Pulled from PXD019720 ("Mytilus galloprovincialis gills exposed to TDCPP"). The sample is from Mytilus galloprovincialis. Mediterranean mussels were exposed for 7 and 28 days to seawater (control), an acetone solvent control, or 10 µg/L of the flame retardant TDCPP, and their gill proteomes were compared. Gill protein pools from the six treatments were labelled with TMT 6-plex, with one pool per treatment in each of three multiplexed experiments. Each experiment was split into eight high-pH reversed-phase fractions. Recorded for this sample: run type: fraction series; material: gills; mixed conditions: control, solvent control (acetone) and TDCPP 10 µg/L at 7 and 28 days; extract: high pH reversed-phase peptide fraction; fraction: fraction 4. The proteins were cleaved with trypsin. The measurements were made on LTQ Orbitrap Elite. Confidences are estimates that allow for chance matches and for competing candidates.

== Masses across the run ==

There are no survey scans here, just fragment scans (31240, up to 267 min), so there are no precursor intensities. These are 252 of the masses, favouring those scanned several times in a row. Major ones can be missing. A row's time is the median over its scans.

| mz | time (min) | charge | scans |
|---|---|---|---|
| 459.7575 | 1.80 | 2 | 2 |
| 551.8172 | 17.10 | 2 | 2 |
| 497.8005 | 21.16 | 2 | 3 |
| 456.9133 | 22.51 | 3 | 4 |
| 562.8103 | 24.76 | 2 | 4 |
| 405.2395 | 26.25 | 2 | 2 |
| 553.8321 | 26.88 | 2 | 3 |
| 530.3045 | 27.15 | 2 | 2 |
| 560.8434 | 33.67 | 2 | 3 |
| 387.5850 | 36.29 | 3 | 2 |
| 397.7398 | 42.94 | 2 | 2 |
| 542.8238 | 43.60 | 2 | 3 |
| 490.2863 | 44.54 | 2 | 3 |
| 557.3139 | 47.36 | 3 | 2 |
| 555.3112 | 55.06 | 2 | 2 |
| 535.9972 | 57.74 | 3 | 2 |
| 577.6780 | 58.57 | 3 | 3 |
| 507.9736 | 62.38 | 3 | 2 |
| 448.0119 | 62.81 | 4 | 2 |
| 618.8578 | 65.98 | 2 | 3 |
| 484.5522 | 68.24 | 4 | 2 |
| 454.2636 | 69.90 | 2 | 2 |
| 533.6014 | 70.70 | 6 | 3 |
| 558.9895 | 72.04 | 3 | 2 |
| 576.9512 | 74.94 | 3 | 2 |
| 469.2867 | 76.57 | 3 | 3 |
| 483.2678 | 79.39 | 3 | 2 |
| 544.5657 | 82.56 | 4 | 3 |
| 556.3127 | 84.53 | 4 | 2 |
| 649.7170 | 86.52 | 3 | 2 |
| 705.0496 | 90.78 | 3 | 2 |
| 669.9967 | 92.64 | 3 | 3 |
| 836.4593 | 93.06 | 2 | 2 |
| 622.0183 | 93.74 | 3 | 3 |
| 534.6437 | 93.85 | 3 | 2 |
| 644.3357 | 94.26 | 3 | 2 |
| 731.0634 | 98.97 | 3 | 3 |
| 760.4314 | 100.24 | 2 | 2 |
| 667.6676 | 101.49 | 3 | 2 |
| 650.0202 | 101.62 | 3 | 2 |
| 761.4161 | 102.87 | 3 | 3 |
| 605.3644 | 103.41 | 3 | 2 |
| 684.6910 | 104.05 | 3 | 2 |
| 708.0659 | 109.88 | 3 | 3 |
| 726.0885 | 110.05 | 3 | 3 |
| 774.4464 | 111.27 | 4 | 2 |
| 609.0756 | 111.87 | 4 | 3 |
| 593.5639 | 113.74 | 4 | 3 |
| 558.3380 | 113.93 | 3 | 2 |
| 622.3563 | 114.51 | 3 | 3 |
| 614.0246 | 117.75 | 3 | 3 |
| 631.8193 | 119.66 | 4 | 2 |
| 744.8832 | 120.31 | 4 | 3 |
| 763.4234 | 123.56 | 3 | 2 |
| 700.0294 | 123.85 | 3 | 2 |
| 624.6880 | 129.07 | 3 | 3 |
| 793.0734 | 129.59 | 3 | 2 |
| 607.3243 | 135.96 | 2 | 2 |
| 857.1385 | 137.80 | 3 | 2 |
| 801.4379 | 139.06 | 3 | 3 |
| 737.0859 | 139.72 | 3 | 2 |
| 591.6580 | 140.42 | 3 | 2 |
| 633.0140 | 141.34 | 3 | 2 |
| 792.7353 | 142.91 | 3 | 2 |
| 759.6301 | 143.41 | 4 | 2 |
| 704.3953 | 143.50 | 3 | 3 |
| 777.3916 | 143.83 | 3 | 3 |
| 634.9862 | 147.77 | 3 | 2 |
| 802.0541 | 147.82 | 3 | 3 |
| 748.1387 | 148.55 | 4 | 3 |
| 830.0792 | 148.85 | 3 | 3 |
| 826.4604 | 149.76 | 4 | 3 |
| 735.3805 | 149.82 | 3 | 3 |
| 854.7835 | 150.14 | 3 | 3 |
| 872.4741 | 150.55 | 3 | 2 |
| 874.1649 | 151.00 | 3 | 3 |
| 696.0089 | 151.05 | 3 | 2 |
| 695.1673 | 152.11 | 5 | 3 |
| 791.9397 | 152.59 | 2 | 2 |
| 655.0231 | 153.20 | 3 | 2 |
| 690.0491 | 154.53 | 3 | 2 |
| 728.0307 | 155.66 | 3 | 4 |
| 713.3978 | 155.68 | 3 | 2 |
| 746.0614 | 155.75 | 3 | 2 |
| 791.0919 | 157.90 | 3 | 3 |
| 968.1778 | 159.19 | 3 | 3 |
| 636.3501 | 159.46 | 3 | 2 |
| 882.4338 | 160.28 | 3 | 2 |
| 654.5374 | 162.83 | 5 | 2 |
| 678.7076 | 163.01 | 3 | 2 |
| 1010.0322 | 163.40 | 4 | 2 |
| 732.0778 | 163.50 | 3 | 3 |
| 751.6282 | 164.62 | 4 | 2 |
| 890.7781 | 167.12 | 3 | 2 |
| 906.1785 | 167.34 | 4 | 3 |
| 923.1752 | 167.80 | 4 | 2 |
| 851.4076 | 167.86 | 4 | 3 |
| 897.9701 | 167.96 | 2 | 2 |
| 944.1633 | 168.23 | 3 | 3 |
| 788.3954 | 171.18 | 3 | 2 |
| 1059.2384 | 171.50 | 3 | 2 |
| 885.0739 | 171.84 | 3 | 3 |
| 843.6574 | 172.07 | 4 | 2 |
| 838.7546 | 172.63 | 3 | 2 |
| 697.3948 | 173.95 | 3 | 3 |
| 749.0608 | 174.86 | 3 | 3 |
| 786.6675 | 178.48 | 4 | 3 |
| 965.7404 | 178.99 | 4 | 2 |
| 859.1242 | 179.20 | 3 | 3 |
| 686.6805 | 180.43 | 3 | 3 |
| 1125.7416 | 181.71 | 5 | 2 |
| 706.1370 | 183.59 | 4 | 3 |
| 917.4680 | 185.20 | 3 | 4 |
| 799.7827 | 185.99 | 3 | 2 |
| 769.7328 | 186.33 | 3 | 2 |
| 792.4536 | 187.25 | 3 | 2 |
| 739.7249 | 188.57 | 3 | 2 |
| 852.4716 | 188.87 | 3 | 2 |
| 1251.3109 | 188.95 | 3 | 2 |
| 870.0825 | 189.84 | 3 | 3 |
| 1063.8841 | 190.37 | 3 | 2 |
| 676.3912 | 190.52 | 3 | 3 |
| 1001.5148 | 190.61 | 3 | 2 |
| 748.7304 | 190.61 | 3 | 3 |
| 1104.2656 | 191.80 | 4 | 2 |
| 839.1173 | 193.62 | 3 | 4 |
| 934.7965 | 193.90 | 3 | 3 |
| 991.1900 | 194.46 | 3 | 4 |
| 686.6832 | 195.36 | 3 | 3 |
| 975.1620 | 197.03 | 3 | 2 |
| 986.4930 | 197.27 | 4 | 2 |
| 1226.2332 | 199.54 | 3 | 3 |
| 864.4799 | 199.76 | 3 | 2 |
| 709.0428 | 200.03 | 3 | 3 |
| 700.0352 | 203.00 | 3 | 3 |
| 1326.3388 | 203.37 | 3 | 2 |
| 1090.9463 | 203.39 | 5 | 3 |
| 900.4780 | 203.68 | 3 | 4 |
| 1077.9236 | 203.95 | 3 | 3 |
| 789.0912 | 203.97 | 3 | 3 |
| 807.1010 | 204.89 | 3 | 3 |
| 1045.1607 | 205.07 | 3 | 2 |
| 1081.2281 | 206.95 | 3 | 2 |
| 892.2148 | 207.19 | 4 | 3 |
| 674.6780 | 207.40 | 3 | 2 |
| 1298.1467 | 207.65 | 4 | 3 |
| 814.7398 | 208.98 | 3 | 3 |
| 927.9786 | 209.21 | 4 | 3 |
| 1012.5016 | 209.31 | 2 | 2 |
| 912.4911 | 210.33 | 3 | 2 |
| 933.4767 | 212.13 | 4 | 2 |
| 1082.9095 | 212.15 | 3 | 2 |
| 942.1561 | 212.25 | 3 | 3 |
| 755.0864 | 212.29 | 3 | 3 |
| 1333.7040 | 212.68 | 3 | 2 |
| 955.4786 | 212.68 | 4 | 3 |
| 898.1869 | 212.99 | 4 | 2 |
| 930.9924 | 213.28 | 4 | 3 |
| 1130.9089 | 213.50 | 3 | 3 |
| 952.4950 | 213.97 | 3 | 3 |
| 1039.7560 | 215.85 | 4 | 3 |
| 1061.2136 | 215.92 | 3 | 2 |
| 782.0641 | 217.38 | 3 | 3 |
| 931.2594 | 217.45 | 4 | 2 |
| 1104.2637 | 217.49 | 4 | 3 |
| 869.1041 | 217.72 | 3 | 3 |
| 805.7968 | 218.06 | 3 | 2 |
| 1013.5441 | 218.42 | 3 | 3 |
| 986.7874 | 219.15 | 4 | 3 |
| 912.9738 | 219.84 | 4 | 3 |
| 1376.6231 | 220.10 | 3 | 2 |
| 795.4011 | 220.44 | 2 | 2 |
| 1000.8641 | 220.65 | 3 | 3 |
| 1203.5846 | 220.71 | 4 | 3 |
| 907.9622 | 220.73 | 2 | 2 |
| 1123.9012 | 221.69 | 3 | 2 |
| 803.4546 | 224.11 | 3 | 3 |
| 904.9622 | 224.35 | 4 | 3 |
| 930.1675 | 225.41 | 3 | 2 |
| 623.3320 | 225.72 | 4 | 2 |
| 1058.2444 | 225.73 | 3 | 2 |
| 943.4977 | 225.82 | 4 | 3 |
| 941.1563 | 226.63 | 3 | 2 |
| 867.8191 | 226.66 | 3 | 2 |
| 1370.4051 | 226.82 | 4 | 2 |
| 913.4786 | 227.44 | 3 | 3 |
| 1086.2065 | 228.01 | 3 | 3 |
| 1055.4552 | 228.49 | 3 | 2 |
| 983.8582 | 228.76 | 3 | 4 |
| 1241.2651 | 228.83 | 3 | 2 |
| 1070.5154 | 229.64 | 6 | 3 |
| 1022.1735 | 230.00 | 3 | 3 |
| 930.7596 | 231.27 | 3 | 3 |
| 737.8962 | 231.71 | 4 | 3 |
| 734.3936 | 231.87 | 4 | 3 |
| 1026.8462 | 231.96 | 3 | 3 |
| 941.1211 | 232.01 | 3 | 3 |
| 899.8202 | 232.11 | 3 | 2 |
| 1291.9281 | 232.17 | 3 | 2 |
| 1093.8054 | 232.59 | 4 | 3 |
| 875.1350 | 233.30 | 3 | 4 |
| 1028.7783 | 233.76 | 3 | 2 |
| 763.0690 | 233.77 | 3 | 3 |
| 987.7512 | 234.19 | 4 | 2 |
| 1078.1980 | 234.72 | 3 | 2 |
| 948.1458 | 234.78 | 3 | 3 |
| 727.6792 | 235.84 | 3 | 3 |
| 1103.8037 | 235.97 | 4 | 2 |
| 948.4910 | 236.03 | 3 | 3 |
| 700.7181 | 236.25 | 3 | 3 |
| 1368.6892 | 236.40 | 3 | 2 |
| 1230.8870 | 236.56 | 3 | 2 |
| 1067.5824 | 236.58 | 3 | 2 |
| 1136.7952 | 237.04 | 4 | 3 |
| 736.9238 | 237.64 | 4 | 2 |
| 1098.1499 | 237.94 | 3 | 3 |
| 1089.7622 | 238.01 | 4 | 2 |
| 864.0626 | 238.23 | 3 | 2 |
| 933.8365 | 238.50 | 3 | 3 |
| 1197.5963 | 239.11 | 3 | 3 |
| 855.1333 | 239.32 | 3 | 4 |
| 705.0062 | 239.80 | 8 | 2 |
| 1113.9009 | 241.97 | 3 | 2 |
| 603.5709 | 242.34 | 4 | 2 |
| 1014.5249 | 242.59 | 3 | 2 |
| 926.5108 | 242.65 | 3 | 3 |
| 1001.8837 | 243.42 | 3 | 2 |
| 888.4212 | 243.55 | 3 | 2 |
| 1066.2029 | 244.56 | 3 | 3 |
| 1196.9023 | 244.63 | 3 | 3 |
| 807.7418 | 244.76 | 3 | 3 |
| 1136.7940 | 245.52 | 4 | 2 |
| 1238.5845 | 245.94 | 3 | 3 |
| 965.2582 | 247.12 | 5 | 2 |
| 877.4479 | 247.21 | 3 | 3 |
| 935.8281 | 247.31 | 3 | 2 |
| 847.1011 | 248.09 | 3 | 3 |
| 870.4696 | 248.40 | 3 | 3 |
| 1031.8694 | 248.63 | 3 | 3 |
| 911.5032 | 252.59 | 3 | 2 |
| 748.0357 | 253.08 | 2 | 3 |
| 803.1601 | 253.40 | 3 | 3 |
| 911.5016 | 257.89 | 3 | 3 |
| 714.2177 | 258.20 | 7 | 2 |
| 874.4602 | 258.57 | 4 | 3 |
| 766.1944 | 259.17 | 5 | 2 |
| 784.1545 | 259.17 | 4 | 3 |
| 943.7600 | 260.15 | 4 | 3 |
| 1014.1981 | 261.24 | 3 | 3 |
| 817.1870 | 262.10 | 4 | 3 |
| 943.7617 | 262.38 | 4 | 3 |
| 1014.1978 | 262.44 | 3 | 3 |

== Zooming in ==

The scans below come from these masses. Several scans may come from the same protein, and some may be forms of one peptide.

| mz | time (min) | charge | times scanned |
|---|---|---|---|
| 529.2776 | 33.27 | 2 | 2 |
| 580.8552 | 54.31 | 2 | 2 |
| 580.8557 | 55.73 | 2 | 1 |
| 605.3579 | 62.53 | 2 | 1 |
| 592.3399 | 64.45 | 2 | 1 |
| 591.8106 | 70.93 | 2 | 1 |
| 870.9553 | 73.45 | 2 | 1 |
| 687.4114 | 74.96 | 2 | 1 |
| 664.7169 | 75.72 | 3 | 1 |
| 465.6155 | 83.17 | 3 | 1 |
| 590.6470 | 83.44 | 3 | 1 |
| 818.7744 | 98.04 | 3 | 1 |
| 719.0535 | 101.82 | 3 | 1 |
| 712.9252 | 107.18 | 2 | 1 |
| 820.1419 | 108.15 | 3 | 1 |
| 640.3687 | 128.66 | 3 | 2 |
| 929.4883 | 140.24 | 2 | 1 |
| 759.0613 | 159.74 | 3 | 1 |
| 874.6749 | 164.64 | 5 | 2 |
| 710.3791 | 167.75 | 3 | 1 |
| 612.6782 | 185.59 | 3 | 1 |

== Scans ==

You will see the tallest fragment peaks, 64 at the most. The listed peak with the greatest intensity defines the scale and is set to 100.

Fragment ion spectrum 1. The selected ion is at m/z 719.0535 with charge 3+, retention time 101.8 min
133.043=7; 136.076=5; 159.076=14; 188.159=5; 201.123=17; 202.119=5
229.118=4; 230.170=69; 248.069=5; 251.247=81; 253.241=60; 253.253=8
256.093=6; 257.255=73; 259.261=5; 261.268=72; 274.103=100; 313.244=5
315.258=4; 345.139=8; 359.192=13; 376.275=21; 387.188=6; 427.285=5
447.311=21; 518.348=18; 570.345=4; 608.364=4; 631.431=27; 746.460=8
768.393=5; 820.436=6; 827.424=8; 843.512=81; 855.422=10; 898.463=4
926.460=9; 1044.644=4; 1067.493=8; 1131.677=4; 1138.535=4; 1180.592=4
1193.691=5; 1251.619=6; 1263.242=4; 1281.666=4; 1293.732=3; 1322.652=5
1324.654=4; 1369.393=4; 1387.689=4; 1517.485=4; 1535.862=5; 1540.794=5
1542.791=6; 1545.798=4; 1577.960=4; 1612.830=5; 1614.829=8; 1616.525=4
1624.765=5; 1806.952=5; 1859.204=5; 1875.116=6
Peaks accounted for: 376.275 -> y1 +K[+229.1629] | 447.311 -> y2 +A | 518.348 -> y3 +A | 631.431 -> y4 +L | 746.460 -> y5 +D | 843.512 -> y6 +P | 159.076 -> b2 +TG | 274.103 -> b3 +D | 387.188 -> b4 +I | 256.093 -> b3-H2O | 359.192 -> a4 | 570.345 -> int(K[+229.1629]PD) | 768.393 -> int(C[+57.0215]YSK[+229.1629]) | 133.043 -> C(cam) immonium | 136.076 -> Y immonium | 230.170 -> whole tag
Best hit: TGDIASC[+57.0215]YSK[+229.1629]PDLAAK[+229.1629]
Reliability: firm
Source protein: UDP-glucose 4-epimerase (MGAL_10B002216, A0A8B6EYS4)

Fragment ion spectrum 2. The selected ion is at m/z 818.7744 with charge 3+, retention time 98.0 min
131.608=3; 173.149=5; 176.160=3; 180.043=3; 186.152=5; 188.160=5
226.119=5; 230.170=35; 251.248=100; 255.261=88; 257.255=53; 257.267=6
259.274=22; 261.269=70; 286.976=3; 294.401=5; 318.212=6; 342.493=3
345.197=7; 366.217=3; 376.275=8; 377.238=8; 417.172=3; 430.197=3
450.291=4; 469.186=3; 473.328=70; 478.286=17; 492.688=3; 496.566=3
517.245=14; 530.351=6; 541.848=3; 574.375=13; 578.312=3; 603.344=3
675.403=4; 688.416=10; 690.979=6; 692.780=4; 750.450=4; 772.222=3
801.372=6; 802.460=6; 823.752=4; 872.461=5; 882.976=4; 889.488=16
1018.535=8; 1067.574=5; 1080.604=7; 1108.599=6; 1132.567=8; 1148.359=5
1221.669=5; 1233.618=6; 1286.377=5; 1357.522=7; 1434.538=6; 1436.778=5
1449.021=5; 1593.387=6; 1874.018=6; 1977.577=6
Peaks accounted for: 376.275 -> y1 +K[+229.1629] | 473.328 -> y2 +P | 574.375 -> y3 +T | 688.416 -> y4 +N | 802.460 -> y5 +N | 889.488 -> y6 +S | 1018.535 -> y7 +E | 1132.567 -> y8 +N | 1233.618 -> y9 +T | 345.197 -> b1 +[+229.1629]-D | 517.245 -> b3 +GD | 1108.599 -> b6 +K[+229.1629]FS | 1436.778 -> b9 +ITN | 872.461 -> y6-NH3 | 1080.604 -> a6 | 417.172 -> int(SNNT) | 230.170 -> whole tag
Best hit: [+229.1629]-DGDK[+229.1629]FSITNESNNTPK[+229.1629]
Reliability: firm
Source protein: Lipocalin/cytosolic fatty-acid binding domain-containing protein (MGAL_10B080599, A0A8B6DQX4)

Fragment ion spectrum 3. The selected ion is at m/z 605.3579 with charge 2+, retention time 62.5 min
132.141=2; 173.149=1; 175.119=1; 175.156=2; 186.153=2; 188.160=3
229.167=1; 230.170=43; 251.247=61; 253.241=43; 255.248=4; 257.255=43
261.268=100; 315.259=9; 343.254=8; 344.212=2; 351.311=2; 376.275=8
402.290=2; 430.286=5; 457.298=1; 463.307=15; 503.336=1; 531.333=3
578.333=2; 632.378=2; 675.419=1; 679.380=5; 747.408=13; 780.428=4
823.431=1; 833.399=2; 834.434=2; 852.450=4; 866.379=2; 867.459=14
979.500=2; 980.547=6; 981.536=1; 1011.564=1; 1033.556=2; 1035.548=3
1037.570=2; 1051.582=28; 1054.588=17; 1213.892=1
Peaks accounted for: 376.275 -> y1 +K[+229.1629] | 463.307 -> y2 +S | 578.333 -> y3 +D | 679.380 -> y4 +T | 780.428 -> y5 +T | 867.459 -> y6 +S | 343.254 -> b1 +[+229.1629]-L | 430.286 -> b2 +S | 531.333 -> b3 +T | 632.378 -> b4 +T | 747.408 -> b5 +D | 834.434 -> b6 +S | 315.259 -> a1 | 402.290 -> a2 | 503.336 -> a3 | 230.170 -> whole tag
Best hit: [+229.1629]-LSTTDSK[+229.1629]
Reliability: speculative
Other candidates: [+229.1629]-LSTDTSK[+229.1629] - speculative
The peaks leave doubt about the order of one residue pair.

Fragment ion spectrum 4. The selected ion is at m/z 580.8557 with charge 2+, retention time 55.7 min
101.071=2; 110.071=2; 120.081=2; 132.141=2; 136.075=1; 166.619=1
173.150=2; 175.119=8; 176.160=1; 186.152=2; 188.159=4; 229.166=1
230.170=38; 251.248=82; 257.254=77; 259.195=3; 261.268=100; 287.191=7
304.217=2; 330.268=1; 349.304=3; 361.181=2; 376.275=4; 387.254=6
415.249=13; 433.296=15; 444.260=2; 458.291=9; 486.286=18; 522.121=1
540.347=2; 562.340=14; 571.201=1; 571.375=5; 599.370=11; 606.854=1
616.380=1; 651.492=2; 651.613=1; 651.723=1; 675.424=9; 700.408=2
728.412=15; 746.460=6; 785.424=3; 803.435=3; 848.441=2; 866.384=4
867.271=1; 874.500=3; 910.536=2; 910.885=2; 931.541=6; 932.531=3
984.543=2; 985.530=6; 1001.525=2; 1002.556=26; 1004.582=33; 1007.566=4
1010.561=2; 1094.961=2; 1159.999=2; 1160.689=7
Peaks accounted for: 376.275 -> y1 +K[+229.1629] | 433.296 -> y2 +G | 562.340 -> y3 +E | 675.424 -> y4 +I | 746.460 -> y5 +A | 287.191 -> b1 +[+229.1629]-G | 415.249 -> b2 +Q | 486.286 -> b3 +A | 599.370 -> b4 +I | 728.412 -> b5 +E | 259.195 -> a1 | 387.254 -> a2 | 458.291 -> a3 | 571.375 -> a4 | 101.071 -> Q immonium | 230.170 -> whole tag
Best hit: [+229.1629]-GQAIEGK[+229.1629]
Reliability: firm
Source protein: Signal recognition particle subunit SRP68 (MGAL_10B033792, A0A8B6H4W1)

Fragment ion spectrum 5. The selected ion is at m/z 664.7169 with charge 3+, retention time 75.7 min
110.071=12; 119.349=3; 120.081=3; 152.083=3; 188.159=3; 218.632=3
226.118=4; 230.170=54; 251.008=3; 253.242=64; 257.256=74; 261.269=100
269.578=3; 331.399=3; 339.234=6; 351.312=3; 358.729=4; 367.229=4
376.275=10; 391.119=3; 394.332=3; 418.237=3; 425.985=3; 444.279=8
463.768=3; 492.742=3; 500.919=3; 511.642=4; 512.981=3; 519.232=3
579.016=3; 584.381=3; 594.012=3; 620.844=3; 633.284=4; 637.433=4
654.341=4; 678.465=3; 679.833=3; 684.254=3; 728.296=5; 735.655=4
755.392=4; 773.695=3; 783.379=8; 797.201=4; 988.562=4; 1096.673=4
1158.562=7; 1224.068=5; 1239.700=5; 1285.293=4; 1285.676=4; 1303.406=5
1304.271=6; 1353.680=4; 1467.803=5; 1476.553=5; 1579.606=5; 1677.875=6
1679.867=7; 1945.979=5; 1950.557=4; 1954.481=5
Peaks accounted for: 376.275 -> y1 +K[+229.1629] | 1096.673 -> y5 | 367.229 -> b1 +[+229.1629]-H | 654.341 -> b4 +TEG | 783.379 -> b5 +E | 1158.562 -> b8 +IFD | 339.234 -> a1 | 755.392 -> a5 | 110.071 -> H immonium | 120.081 -> F immonium | 230.170 -> whole tag
Best hit: [+229.1629]-HTEGEIFDTK[+229.1629]K[+229.1629]
Reliability: good
Source protein: Large ribosomal subunit protein eL6 (MGAL_10B089532, A0A8B6EI40)

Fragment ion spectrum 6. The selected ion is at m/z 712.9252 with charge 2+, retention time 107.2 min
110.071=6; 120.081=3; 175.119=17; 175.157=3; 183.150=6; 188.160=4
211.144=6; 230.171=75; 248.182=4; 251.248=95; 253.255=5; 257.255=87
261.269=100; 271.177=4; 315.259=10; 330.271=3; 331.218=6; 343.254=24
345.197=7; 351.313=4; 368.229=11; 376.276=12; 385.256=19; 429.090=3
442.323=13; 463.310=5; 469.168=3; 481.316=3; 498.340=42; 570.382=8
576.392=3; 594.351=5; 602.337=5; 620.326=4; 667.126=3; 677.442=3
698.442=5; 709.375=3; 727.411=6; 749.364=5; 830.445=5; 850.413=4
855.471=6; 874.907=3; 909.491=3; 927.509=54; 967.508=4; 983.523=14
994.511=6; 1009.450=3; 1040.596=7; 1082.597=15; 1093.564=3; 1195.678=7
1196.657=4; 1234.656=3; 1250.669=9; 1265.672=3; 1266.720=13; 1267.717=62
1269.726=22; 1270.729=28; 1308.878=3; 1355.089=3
Peaks accounted for: 175.119 -> y1 +R | 385.256 -> y3 +PI | 498.340 -> y4 +I | 727.411 -> y7 +GGD | 855.471 -> y8 +Q | 983.523 -> y9 +Q | 1082.597 -> y10 +V | 343.254 -> b1 +[+229.1629]-L | 442.323 -> b2 +V | 570.382 -> b3 +Q | 698.442 -> b4 +Q | 927.509 -> b7 +GGD | 1040.596 -> b8 +I | 271.177 -> y2-NH3 | 368.229 -> y3-NH3 | 481.316 -> y4-NH3 | 909.491 -> b7-H2O | 315.259 -> a1 | 230.171 -> whole tag
Best hit: [+229.1629]-LVQQGGDIPIR
Reliability: firm
Source protein: Sorbin and SH3 domain containing 1 (MGAL_10B011021, A0A8B6EZ96)

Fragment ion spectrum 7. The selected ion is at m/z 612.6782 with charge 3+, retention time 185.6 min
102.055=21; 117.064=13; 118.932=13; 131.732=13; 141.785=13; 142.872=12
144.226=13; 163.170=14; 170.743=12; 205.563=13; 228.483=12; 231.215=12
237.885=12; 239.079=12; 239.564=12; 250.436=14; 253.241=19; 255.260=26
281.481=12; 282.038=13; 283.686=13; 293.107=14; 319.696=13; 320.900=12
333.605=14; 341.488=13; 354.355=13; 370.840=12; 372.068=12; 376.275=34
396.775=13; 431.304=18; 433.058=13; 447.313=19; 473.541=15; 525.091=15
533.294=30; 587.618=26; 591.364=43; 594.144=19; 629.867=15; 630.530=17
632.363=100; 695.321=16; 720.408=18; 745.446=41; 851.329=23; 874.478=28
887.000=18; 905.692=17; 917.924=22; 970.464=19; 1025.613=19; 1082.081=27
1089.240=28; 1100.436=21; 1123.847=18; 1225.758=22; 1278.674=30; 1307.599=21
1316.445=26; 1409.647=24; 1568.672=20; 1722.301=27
Peaks accounted for: 376.275 -> y1 +K[+229.1629] | 447.313 -> y2 +A | 591.364 -> y4 +SG | 720.408 -> y5 +E | 533.294 -> b3 +[+229.1629]-MTA | 632.363 -> b4 +V | 745.446 -> b5 +L | 102.055 -> E immonium
Best hit: [+229.1629]-MTAVLEELESGAK[+229.1629]
Reliability: firm
Source protein: Lipocalin/cytosolic fatty-acid binding domain-containing protein (MGAL_10B080599, A0A8B6DQX4)

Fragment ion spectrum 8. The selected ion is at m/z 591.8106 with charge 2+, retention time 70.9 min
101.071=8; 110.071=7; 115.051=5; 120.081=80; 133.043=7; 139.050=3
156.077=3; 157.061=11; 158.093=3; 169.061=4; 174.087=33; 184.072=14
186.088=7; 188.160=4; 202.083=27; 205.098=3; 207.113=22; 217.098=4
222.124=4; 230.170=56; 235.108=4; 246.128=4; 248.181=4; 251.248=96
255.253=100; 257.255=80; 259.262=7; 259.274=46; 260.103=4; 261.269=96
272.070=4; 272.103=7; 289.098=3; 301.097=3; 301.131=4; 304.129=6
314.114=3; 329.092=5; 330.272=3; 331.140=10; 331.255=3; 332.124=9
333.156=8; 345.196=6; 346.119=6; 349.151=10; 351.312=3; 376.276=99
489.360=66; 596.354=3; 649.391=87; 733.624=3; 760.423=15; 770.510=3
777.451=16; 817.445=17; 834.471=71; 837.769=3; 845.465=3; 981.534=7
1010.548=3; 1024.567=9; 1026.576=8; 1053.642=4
Peaks accounted for: 376.276 -> y1 +K[+229.1629] | 489.360 -> y2 +L | 649.391 -> y3 +C[+57.0215] | 777.451 -> y4 +Q | 834.471 -> y5 +G | 981.534 -> y6 +F | 202.083 -> b2 +NS | 349.151 -> b3 +F | 760.423 -> y4-NH3 | 817.445 -> y5-NH3 | 184.072 -> b2-H2O | 331.140 -> b3-H2O | 332.124 -> b3-NH3 | 174.087 -> a2 | 158.093 -> int(GQ-CO) | 186.088 -> int(GQ) | 205.098 -> int(FG) | 207.113 -> int(SF-CO) | 217.098 -> int(SF-H2O) | 235.108 -> int(SF) | 289.098 -> int(QC[+57.0215]) | 333.156 -> int(FGQ) | 346.119 -> int(GQC[+57.0215]) | 101.071 -> Q immonium | 120.081 -> F immonium | 133.043 -> C(cam) immonium | 230.170 -> whole tag
Best hit: NSFGQC[+57.0215]LK[+229.1629]
Reliability: firm
Source protein: Lipocalin/cytosolic fatty-acid binding domain-containing protein (MGAL_10B080599, A0A8B6DQX4)

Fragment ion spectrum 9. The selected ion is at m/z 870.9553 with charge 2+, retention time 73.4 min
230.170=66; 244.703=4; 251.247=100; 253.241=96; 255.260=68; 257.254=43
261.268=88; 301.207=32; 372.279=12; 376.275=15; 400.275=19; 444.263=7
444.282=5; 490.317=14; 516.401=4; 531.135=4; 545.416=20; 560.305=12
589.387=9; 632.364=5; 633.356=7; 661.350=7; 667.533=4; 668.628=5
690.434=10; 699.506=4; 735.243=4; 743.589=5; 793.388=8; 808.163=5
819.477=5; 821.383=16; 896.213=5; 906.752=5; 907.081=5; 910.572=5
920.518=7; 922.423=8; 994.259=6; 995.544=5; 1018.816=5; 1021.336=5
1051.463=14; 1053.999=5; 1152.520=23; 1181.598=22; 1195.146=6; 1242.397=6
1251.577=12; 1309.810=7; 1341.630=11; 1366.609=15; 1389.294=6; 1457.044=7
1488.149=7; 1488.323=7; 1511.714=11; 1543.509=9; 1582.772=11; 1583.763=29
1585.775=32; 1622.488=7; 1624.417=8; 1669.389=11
Peaks accounted for: 376.275 -> y1 +K[+229.1629] | 490.317 -> y2 +N | 589.387 -> y3 +V | 690.434 -> y4 +T | 819.477 -> y5 +E | 920.518 -> y6 +T | 1181.598 -> y8 +TC[+57.0215] | 1341.630 -> y9 +C[+57.0215] | 301.207 -> b1 +[+229.1629]-A | 400.275 -> b2 +V | 560.305 -> b3 +C[+57.0215] | 661.350 -> b4 +T | 821.383 -> b5 +C[+57.0215] | 922.423 -> b6 +T | 1051.463 -> b7 +E | 1152.520 -> b8 +T | 1251.577 -> b9 +V | 372.279 -> a2 | 633.356 -> a4 | 793.388 -> a5 | 230.170 -> whole tag
Best hit: [+229.1629]-AVC[+57.0215]TC[+57.0215]TETVNK[+229.1629]
Reliability: firm
Source protein: Uncharacterized protein (AM593_03328, A0A3L5TSG4)

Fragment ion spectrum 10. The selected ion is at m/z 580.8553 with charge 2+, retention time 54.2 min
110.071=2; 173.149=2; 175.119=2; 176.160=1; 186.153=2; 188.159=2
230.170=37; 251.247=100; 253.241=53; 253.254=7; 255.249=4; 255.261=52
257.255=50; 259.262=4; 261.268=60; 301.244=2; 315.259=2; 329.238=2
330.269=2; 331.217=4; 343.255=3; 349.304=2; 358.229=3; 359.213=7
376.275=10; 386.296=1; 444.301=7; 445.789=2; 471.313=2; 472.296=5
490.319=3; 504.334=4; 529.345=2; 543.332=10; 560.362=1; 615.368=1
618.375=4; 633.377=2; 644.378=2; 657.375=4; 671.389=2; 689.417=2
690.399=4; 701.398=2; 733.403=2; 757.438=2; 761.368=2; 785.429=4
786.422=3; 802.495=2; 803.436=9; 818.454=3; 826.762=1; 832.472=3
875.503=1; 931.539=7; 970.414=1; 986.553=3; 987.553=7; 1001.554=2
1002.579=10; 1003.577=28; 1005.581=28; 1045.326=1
Peaks accounted for: 376.275 -> y1 +K[+229.1629] | 490.319 -> y2 +N | 618.375 -> y4 +AG | 689.417 -> y5 +A | 818.454 -> y6 +E | 343.255 -> b1 +[+229.1629]-I | 472.296 -> b2 +E | 543.332 -> b3 +A | 671.389 -> b5 +AG | 785.429 -> b6 +N | 315.259 -> a1 | 444.301 -> a2 | 757.438 -> a6 | 230.170 -> whole tag
Best hit: [+229.1629]-IEAAGNK[+229.1629]
Reliability: tentative
Source protein: non-specific serine/threonine protein kinase (MGAL_10B092284B, A0A8B6GH48), if the peptide is right

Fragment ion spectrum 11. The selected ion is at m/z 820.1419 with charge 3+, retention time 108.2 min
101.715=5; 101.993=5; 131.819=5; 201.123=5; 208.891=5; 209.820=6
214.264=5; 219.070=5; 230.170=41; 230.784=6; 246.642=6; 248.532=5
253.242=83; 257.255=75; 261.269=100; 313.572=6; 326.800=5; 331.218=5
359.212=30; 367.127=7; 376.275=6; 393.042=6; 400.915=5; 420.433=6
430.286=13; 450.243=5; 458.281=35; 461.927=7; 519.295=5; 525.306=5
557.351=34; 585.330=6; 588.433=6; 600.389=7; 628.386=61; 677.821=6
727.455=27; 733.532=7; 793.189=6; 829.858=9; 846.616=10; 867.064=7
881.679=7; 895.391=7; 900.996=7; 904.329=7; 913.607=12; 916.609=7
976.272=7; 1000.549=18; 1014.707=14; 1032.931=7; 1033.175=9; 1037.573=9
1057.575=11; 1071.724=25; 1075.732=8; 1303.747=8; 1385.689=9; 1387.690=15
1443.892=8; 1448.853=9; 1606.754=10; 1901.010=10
Peaks accounted for: 376.275 -> y1 +K[+229.1629] | 733.532 -> y2 +K[+229.1629] | 846.616 -> y3 +L | 1014.707 -> y5 +PA | 1071.724 -> y6 +G | 359.212 -> b1 +[+229.1629]-E | 458.281 -> b2 +V | 557.351 -> b3 +V | 628.386 -> b4 +A | 727.455 -> b5 +V | 1000.549 -> b8 +TGD | 1057.575 -> b9 +G | 1387.690 -> b12 +TND | 331.218 -> a1 | 430.286 -> a2 | 600.389 -> a4 | 230.170 -> whole tag
Best hit: [+229.1629]-EVVAVTGDGTNDGPALK[+229.1629]K[+229.1629]
Reliability: firm
Source protein: Calcium-transporting ATPase (MGAL_10B079547, A0A8B6CYD5)

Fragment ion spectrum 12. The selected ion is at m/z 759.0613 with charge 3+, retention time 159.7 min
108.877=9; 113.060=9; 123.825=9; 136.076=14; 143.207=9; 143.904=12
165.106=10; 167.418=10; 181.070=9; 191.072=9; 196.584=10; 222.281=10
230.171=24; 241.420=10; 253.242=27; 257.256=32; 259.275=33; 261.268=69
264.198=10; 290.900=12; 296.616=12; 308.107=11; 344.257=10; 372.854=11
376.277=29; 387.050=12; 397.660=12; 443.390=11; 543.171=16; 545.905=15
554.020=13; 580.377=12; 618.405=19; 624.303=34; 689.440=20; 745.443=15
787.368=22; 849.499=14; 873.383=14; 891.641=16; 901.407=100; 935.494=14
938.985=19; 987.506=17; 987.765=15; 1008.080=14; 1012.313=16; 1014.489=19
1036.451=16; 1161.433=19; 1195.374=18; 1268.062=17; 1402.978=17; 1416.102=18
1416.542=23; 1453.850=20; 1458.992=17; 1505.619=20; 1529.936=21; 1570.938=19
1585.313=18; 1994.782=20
Peaks accounted for: 376.277 -> y1 +K[+229.1629] | 618.405 -> y3 +EL | 689.440 -> y4 +A | 624.303 -> b3 +[+229.1629]-YC[+57.0215]A | 787.368 -> b4 +Y | 901.407 -> b5 +N | 1014.489 -> b6 +I | 136.076 -> Y immonium | 230.171 -> whole tag
Best hit: [+229.1629]-YC[+57.0215]AYNIGDESAIAELK[+229.1629]
Reliability: good
Source protein: Signal recognition particle subunit SRP68 (MGAL_10B033792, A0A8B6H4W1)

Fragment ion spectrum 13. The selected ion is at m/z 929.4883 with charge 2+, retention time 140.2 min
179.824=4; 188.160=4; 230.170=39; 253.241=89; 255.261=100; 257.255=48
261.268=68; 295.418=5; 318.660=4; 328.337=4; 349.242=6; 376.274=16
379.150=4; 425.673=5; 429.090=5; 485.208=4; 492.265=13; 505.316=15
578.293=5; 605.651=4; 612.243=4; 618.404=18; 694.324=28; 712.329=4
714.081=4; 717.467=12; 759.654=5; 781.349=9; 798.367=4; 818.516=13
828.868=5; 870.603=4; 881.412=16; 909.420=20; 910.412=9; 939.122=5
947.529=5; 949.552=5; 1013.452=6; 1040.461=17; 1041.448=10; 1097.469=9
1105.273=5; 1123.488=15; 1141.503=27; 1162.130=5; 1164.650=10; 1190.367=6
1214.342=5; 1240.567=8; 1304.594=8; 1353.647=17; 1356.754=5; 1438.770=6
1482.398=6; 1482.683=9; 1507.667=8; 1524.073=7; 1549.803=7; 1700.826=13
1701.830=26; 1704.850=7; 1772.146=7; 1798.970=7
Peaks accounted for: 376.274 -> y1 +K[+229.1629] | 505.316 -> y2 +E | 618.404 -> y3 +L | 717.467 -> y4 +V | 818.516 -> y5 +T | 949.552 -> y6 +M | 1164.650 -> y8 +SQ | 492.265 -> b2 +[+229.1629]-FD | 694.324 -> b4 +SD | 781.349 -> b5 +S | 909.420 -> b6 +Q | 1040.461 -> b7 +M | 1141.503 -> b8 +T | 1240.567 -> b9 +V | 1353.647 -> b10 +L | 1482.683 -> b11 +E | 1123.488 -> b8-H2O | 349.242 -> a1 | 881.412 -> a6 | 230.170 -> whole tag
Best hit: [+229.1629]-FDSDSQMTVLEK[+229.1629]
Reliability: firm
Source protein: Lipocalin/cytosolic fatty-acid binding domain-containing protein (MGAL_10B080599, A0A8B6DQX4)

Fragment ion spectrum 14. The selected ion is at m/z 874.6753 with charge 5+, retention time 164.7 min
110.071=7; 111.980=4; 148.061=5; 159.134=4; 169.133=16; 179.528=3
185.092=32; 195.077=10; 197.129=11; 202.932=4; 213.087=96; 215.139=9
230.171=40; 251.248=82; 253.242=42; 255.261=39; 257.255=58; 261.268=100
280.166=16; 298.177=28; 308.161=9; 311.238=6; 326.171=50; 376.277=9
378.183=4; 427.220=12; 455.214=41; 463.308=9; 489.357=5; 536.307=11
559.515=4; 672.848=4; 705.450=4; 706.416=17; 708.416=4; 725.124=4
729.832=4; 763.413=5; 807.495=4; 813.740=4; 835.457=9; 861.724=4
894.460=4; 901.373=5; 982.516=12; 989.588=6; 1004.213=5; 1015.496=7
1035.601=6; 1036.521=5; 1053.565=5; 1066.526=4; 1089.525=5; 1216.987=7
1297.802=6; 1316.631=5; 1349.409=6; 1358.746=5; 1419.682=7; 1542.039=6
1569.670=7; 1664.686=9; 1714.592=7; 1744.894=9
Peaks accounted for: nothing assigned
Best hit: not identified

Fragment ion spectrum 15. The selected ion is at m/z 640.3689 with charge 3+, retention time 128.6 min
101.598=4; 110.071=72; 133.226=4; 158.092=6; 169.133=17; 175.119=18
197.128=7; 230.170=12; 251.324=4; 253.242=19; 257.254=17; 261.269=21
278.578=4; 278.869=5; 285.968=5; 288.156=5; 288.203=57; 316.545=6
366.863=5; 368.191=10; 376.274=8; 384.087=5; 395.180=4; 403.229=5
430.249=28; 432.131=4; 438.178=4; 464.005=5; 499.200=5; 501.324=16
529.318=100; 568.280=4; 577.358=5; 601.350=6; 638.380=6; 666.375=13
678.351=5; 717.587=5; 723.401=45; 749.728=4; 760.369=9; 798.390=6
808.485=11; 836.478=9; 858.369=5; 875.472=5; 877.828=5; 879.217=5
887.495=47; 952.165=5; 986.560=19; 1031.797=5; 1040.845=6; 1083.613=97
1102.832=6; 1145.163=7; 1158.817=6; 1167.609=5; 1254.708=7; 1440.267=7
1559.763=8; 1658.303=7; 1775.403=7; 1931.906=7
Peaks accounted for: 175.119 -> y1 +R | 288.203 -> y2 +I | 403.229 -> y3 +D | 887.495 -> y8 | 986.560 -> y9 +V | 1083.613 -> y10 +P | 430.249 -> b2 +[+229.1629]-EA | 529.318 -> b3 +V | 666.375 -> b4 +H | 723.401 -> b5 +G | 836.478 -> b6 +I | 158.092 -> y1-NH3 | 501.324 -> a3 | 638.380 -> a4 | 808.485 -> a6 | 169.133 -> int(PV-CO) | 197.128 -> int(PV) | 368.191 -> int(PVGN) | 110.071 -> H immonium | 230.170 -> whole tag
Best hit: [+229.1629]-EAVHGIPVGNITVDIR
Reliability: firm
Source protein: Uncharacterized protein (AM593_03328, A0A3L5TSG4)

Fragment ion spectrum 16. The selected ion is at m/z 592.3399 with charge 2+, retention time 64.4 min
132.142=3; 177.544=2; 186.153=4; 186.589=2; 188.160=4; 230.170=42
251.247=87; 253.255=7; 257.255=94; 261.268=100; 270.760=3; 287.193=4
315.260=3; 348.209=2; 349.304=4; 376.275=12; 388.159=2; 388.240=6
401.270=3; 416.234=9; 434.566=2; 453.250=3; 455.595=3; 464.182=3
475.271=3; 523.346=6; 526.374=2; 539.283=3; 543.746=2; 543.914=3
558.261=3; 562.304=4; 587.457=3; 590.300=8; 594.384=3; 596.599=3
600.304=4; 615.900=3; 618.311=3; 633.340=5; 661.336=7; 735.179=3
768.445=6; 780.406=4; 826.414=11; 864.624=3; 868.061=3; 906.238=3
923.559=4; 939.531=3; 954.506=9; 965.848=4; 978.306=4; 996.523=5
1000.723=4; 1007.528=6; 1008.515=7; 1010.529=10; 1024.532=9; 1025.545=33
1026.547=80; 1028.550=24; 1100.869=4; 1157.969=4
Peaks accounted for: 376.275 -> y1 +K[+229.1629] | 523.346 -> y2 +F | 594.384 -> y3 +A | 768.445 -> y5 +SS | 287.193 -> b1 +[+229.1629]-G | 416.234 -> b2 +E | 590.300 -> b4 +SS | 661.336 -> b5 +A | 388.240 -> a2 | 475.271 -> a3 | 562.304 -> a4 | 633.340 -> a5 | 230.170 -> whole tag
Best hit: [+229.1629]-GESSAFK[+229.1629]
Reliability: good
Source protein: Uncharacterized protein (MGAL_10B067292, A0A8B6BK61)

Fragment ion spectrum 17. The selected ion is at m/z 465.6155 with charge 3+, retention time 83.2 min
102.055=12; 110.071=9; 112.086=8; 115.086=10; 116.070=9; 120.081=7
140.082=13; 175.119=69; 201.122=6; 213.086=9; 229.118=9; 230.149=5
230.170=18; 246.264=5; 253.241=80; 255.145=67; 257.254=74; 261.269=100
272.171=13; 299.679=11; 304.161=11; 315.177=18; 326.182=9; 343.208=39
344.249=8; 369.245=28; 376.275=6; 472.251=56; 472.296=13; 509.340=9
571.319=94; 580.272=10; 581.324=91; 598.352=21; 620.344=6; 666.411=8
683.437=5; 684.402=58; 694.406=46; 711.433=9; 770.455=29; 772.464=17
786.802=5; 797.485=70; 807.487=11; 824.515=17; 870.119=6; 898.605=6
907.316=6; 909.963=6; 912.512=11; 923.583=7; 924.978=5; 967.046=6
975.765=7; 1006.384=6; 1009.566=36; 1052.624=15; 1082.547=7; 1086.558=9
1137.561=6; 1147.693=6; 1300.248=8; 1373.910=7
Peaks accounted for: 175.119 -> y1 +R | 272.171 -> y2 +P | 343.208 -> y3 +A | 472.251 -> y4 +E | 571.319 -> y5 +V | 684.402 -> y6 +L | 797.485 -> y7 +I | 912.512 -> y8 +D | 1009.566 -> y9 +P | 598.352 -> b3 +[+229.1629]-RPD | 299.679 -> b3++ | 711.433 -> b4 +I | 824.515 -> b5 +L | 923.583 -> b6 +V | 1052.624 -> b7 +E | 255.145 -> y2-NH3 | 326.182 -> y3-NH3 | 581.324 -> b3-NH3 | 694.406 -> b4-NH3 | 807.487 -> b5-NH3 | 683.437 -> a4 | 201.122 -> int(DI-CO) | 213.086 -> int(PD) | 229.118 -> int(DI) | 102.055 -> E immonium | 112.086 -> R-NH3 immonium | 230.170 -> whole tag
Best hit: [+229.1629]-RPDILVEAPR
Reliability: firm
Source protein: Transglutaminase 1 (MGAL_10B021275, A0A8B6FEN0)

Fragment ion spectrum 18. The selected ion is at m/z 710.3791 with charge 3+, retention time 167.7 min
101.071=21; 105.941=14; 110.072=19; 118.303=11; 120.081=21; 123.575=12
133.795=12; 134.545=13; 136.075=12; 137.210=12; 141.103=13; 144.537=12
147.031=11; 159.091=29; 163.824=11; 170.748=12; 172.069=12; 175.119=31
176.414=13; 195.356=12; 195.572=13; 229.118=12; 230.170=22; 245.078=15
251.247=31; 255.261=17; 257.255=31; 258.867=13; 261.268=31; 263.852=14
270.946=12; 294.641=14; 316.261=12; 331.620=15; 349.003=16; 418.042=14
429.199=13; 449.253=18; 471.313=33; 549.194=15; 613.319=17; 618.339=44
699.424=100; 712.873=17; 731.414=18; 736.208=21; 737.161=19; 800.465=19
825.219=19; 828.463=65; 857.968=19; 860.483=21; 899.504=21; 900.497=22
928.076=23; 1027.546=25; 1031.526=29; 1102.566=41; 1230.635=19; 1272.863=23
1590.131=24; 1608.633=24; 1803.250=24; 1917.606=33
Peaks accounted for: 175.119 -> y1 +R | 618.339 -> y5 | 731.414 -> y6 +I | 1031.526 -> y9 +GDQ | 1102.566 -> y10 +A | 1230.635 -> y11 +Q | 471.313 -> b2 +[+229.1629]-QI | 699.424 -> b4 +LD | 828.463 -> b5 +E | 899.504 -> b6 +A | 800.465 -> a5 | 429.199 -> int(LDEA) | 101.071 -> Q immonium | 230.170 -> whole tag
Best hit: [+229.1629]-QILDEAQAGDQIGC[+57.0215]LLR
Reliability: firm
Source protein: Elongation factor Tu, mitochondrial (MGAL_10B052720, A0A8B6EGY0)

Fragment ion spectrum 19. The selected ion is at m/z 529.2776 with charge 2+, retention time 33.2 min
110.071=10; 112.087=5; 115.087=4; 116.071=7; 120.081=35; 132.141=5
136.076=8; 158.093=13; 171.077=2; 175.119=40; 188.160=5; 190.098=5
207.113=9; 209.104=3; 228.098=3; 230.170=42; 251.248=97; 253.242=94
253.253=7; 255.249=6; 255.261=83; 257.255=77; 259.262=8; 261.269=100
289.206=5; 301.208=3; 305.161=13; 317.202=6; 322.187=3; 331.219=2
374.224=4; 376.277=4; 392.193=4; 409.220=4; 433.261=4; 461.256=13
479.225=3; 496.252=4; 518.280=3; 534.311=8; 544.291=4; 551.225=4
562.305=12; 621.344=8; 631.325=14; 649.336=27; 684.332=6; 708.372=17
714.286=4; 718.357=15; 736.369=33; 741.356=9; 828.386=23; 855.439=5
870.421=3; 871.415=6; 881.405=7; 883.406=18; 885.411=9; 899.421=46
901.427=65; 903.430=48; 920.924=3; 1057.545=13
Peaks accounted for: 175.119 -> y1 +R | 322.187 -> y2 +F | 409.220 -> y3 +S | 496.252 -> y4 +S | 684.332 -> y6 +ST | 741.356 -> y7 +G | 317.202 -> b1 +[+229.1629]-S | 374.224 -> b2 +G | 461.256 -> b3 +S | 562.305 -> b4 +T | 649.336 -> b5 +S | 736.369 -> b6 +S | 158.093 -> y1-NH3 | 305.161 -> y2-NH3 | 392.193 -> y3-NH3 | 479.225 -> y4-NH3 | 544.291 -> b4-H2O | 631.325 -> b5-H2O | 718.357 -> b6-H2O | 289.206 -> a1 | 433.261 -> a3 | 534.311 -> a4 | 621.344 -> a5 | 708.372 -> a6 | 1057.545 -> precursor | 112.087 -> R-NH3 immonium | 120.081 -> F immonium | 230.170 -> whole tag
Best hit: [+229.1629]-SGSTSSFR
Reliability: firm
Source protein: ATP synthase subunit a (C3VQ17)

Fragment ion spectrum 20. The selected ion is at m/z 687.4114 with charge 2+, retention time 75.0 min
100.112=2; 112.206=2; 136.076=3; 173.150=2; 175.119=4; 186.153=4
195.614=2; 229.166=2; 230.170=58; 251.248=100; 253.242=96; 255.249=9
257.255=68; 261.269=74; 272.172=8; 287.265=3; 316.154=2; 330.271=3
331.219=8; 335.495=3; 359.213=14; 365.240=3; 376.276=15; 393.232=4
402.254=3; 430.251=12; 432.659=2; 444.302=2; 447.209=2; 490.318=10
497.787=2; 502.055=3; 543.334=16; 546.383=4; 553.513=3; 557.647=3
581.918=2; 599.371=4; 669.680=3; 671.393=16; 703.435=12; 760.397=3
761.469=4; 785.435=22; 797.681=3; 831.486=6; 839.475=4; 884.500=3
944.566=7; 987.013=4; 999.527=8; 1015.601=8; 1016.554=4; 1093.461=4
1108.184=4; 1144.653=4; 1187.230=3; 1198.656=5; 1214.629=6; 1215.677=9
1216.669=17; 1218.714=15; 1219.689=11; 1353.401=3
Peaks accounted for: 376.276 -> y1 +K[+229.1629] | 490.318 -> y2 +N | 703.435 -> y4 +NV | 831.486 -> y5 +Q | 944.566 -> y6 +L | 1015.601 -> y7 +A | 359.213 -> b1 +[+229.1629]-E | 430.251 -> b2 +A | 543.334 -> b3 +L | 671.393 -> b4 +Q | 785.435 -> b5 +N | 884.500 -> b6 +V | 331.219 -> a1 | 402.254 -> a2 | 230.170 -> whole tag
Best hit: [+229.1629]-EALQNVNK[+229.1629]
Reliability: firm
Source protein: Uncharacterized protein (MGAL_10B041587, A0A8B6DS85)

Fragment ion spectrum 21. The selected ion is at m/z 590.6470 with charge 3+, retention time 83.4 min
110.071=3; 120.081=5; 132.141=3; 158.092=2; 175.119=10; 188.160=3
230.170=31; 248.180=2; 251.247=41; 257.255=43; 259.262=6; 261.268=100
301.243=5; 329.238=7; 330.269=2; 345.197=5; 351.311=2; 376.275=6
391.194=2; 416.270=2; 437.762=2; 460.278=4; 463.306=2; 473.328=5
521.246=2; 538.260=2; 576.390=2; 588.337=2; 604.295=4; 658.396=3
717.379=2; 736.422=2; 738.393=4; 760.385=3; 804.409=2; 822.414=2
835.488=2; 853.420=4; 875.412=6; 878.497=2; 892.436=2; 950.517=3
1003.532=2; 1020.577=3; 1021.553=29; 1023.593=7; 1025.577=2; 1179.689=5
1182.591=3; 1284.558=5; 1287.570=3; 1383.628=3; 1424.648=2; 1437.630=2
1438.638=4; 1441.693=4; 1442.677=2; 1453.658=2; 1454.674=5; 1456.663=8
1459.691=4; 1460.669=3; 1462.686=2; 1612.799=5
Peaks accounted for: 175.119 -> y1 +R | 391.194 -> y3 +SE | 538.260 -> y4 +F | 1182.591 -> y8 | 1441.693 -> y10 +MQ | 329.238 -> b1 +[+229.1629]-V | 460.278 -> b2 +M | 588.337 -> b3 +Q | 760.385 -> b5 +GD | 875.412 -> b6 +D | 158.092 -> y1-NH3 | 878.497 -> y5-NH3 | 301.243 -> a1 | 120.081 -> F immonium | 230.170 -> whole tag
Best hit: [+229.1629]-VMQGDDK[+229.1629]FSER
Reliability: good
Source protein: Uncharacterized protein (MGAL_10B067292, A0A8B6BK61)

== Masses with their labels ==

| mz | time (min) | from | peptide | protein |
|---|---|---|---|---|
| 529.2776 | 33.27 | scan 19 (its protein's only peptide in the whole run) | [+229.1629]-SGSTSSFR | ATP synthase subunit a (C3VQ17) (rests on one peptide) |
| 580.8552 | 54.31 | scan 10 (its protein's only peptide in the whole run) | [+229.1629]-IEAAGNK[+229.1629] (only a guess) | non-specific serine/threonine protein kinase (A0A8B6GH48), if the peptide is right (rests on one peptide) |
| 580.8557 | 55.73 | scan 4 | [+229.1629]-GQAIEGK[+229.1629] | Signal recognition particle subunit SRP68 (A0A8B6H4W1) |
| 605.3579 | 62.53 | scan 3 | [+229.1629]-LSTTDSK[+229.1629] (only a guess) | - |
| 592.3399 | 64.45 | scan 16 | [+229.1629]-GESSAFK[+229.1629] | Uncharacterized protein (A0A8B6BK61) |
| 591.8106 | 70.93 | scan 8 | NSFGQC[+57.0215]LK[+229.1629] | Lipocalin/cytosolic fatty-acid binding domain-containing protein (A0A8B6DQX4) |
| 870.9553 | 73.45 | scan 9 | [+229.1629]-AVC[+57.0215]TC[+57.0215]TETVNK[+229.1629] | Uncharacterized protein (A0A3L5TSG4) |
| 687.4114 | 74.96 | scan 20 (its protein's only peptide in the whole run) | [+229.1629]-EALQNVNK[+229.1629] | Uncharacterized protein (A0A8B6DS85) (rests on one peptide) |
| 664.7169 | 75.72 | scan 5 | [+229.1629]-HTEGEIFDTK[+229.1629]K[+229.1629] | Large ribosomal subunit protein eL6 (A0A8B6EI40) |
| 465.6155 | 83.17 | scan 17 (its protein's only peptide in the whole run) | [+229.1629]-RPDILVEAPR | Transglutaminase 1 (A0A8B6FEN0) (rests on one peptide) |
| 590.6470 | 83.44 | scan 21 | [+229.1629]-VMQGDDK[+229.1629]FSER | Uncharacterized protein (A0A8B6BK61) |
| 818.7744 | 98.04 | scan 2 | [+229.1629]-DGDK[+229.1629]FSITNESNNTPK[+229.1629] | Lipocalin/cytosolic fatty-acid binding domain-containing protein (A0A8B6DQX4) |
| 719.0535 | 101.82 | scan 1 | TGDIASC[+57.0215]YSK[+229.1629]PDLAAK[+229.1629] | UDP-glucose 4-epimerase (A0A8B6EYS4) |
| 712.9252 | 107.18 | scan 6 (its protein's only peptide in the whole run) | [+229.1629]-LVQQGGDIPIR | Sorbin and SH3 domain containing 1 (A0A8B6EZ96) (rests on one peptide) |
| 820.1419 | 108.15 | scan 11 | [+229.1629]-EVVAVTGDGTNDGPALK[+229.1629]K[+229.1629] | Calcium-transporting ATPase (A0A8B6CYD5) |
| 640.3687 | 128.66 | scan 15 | [+229.1629]-EAVHGIPVGNITVDIR | Uncharacterized protein (A0A3L5TSG4) |
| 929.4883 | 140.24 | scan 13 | [+229.1629]-FDSDSQMTVLEK[+229.1629] | Lipocalin/cytosolic fatty-acid binding domain-containing protein (A0A8B6DQX4) |
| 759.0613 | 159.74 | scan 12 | [+229.1629]-YC[+57.0215]AYNIGDESAIAELK[+229.1629] | Signal recognition particle subunit SRP68 (A0A8B6H4W1) |
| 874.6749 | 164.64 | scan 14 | unknown | - |
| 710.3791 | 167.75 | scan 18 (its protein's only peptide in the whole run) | [+229.1629]-QILDEAQAGDQIGC[+57.0215]LLR | Elongation factor Tu, mitochondrial (A0A8B6EGY0) (rests on one peptide) |
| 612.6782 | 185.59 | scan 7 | [+229.1629]-MTAVLEELESGAK[+229.1629] | Lipocalin/cytosolic fatty-acid binding domain-containing protein (A0A8B6DQX4) |

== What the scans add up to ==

- Scans 2, 7, 8 and 13: 4 peptides of Lipocalin/cytosolic fatty-acid binding domain-containing protein (MGAL_10B080599, A0A8B6DQX4). These scans cover residues 45-60, 75-82, 87-98 and 119-131 of its 140 residues.
- Scans 4 and 12: 2 peptides of Signal recognition particle subunit SRP68 (MGAL_10B033792, A0A8B6H4W1). These scans cover residues 223-238 and 342-348 of its 602 residues.
- Scans 9 and 15: 2 peptides of Uncharacterized protein (AM593_03328, A0A3L5TSG4). These scans cover residues 48-58 and 169-184 of its 246 residues.
- Scans 16 and 21: 2 peptides of Uncharacterized protein (MGAL_10B067292, A0A8B6BK61). These scans cover residues 10-16 and 114-124 of its 141 residues.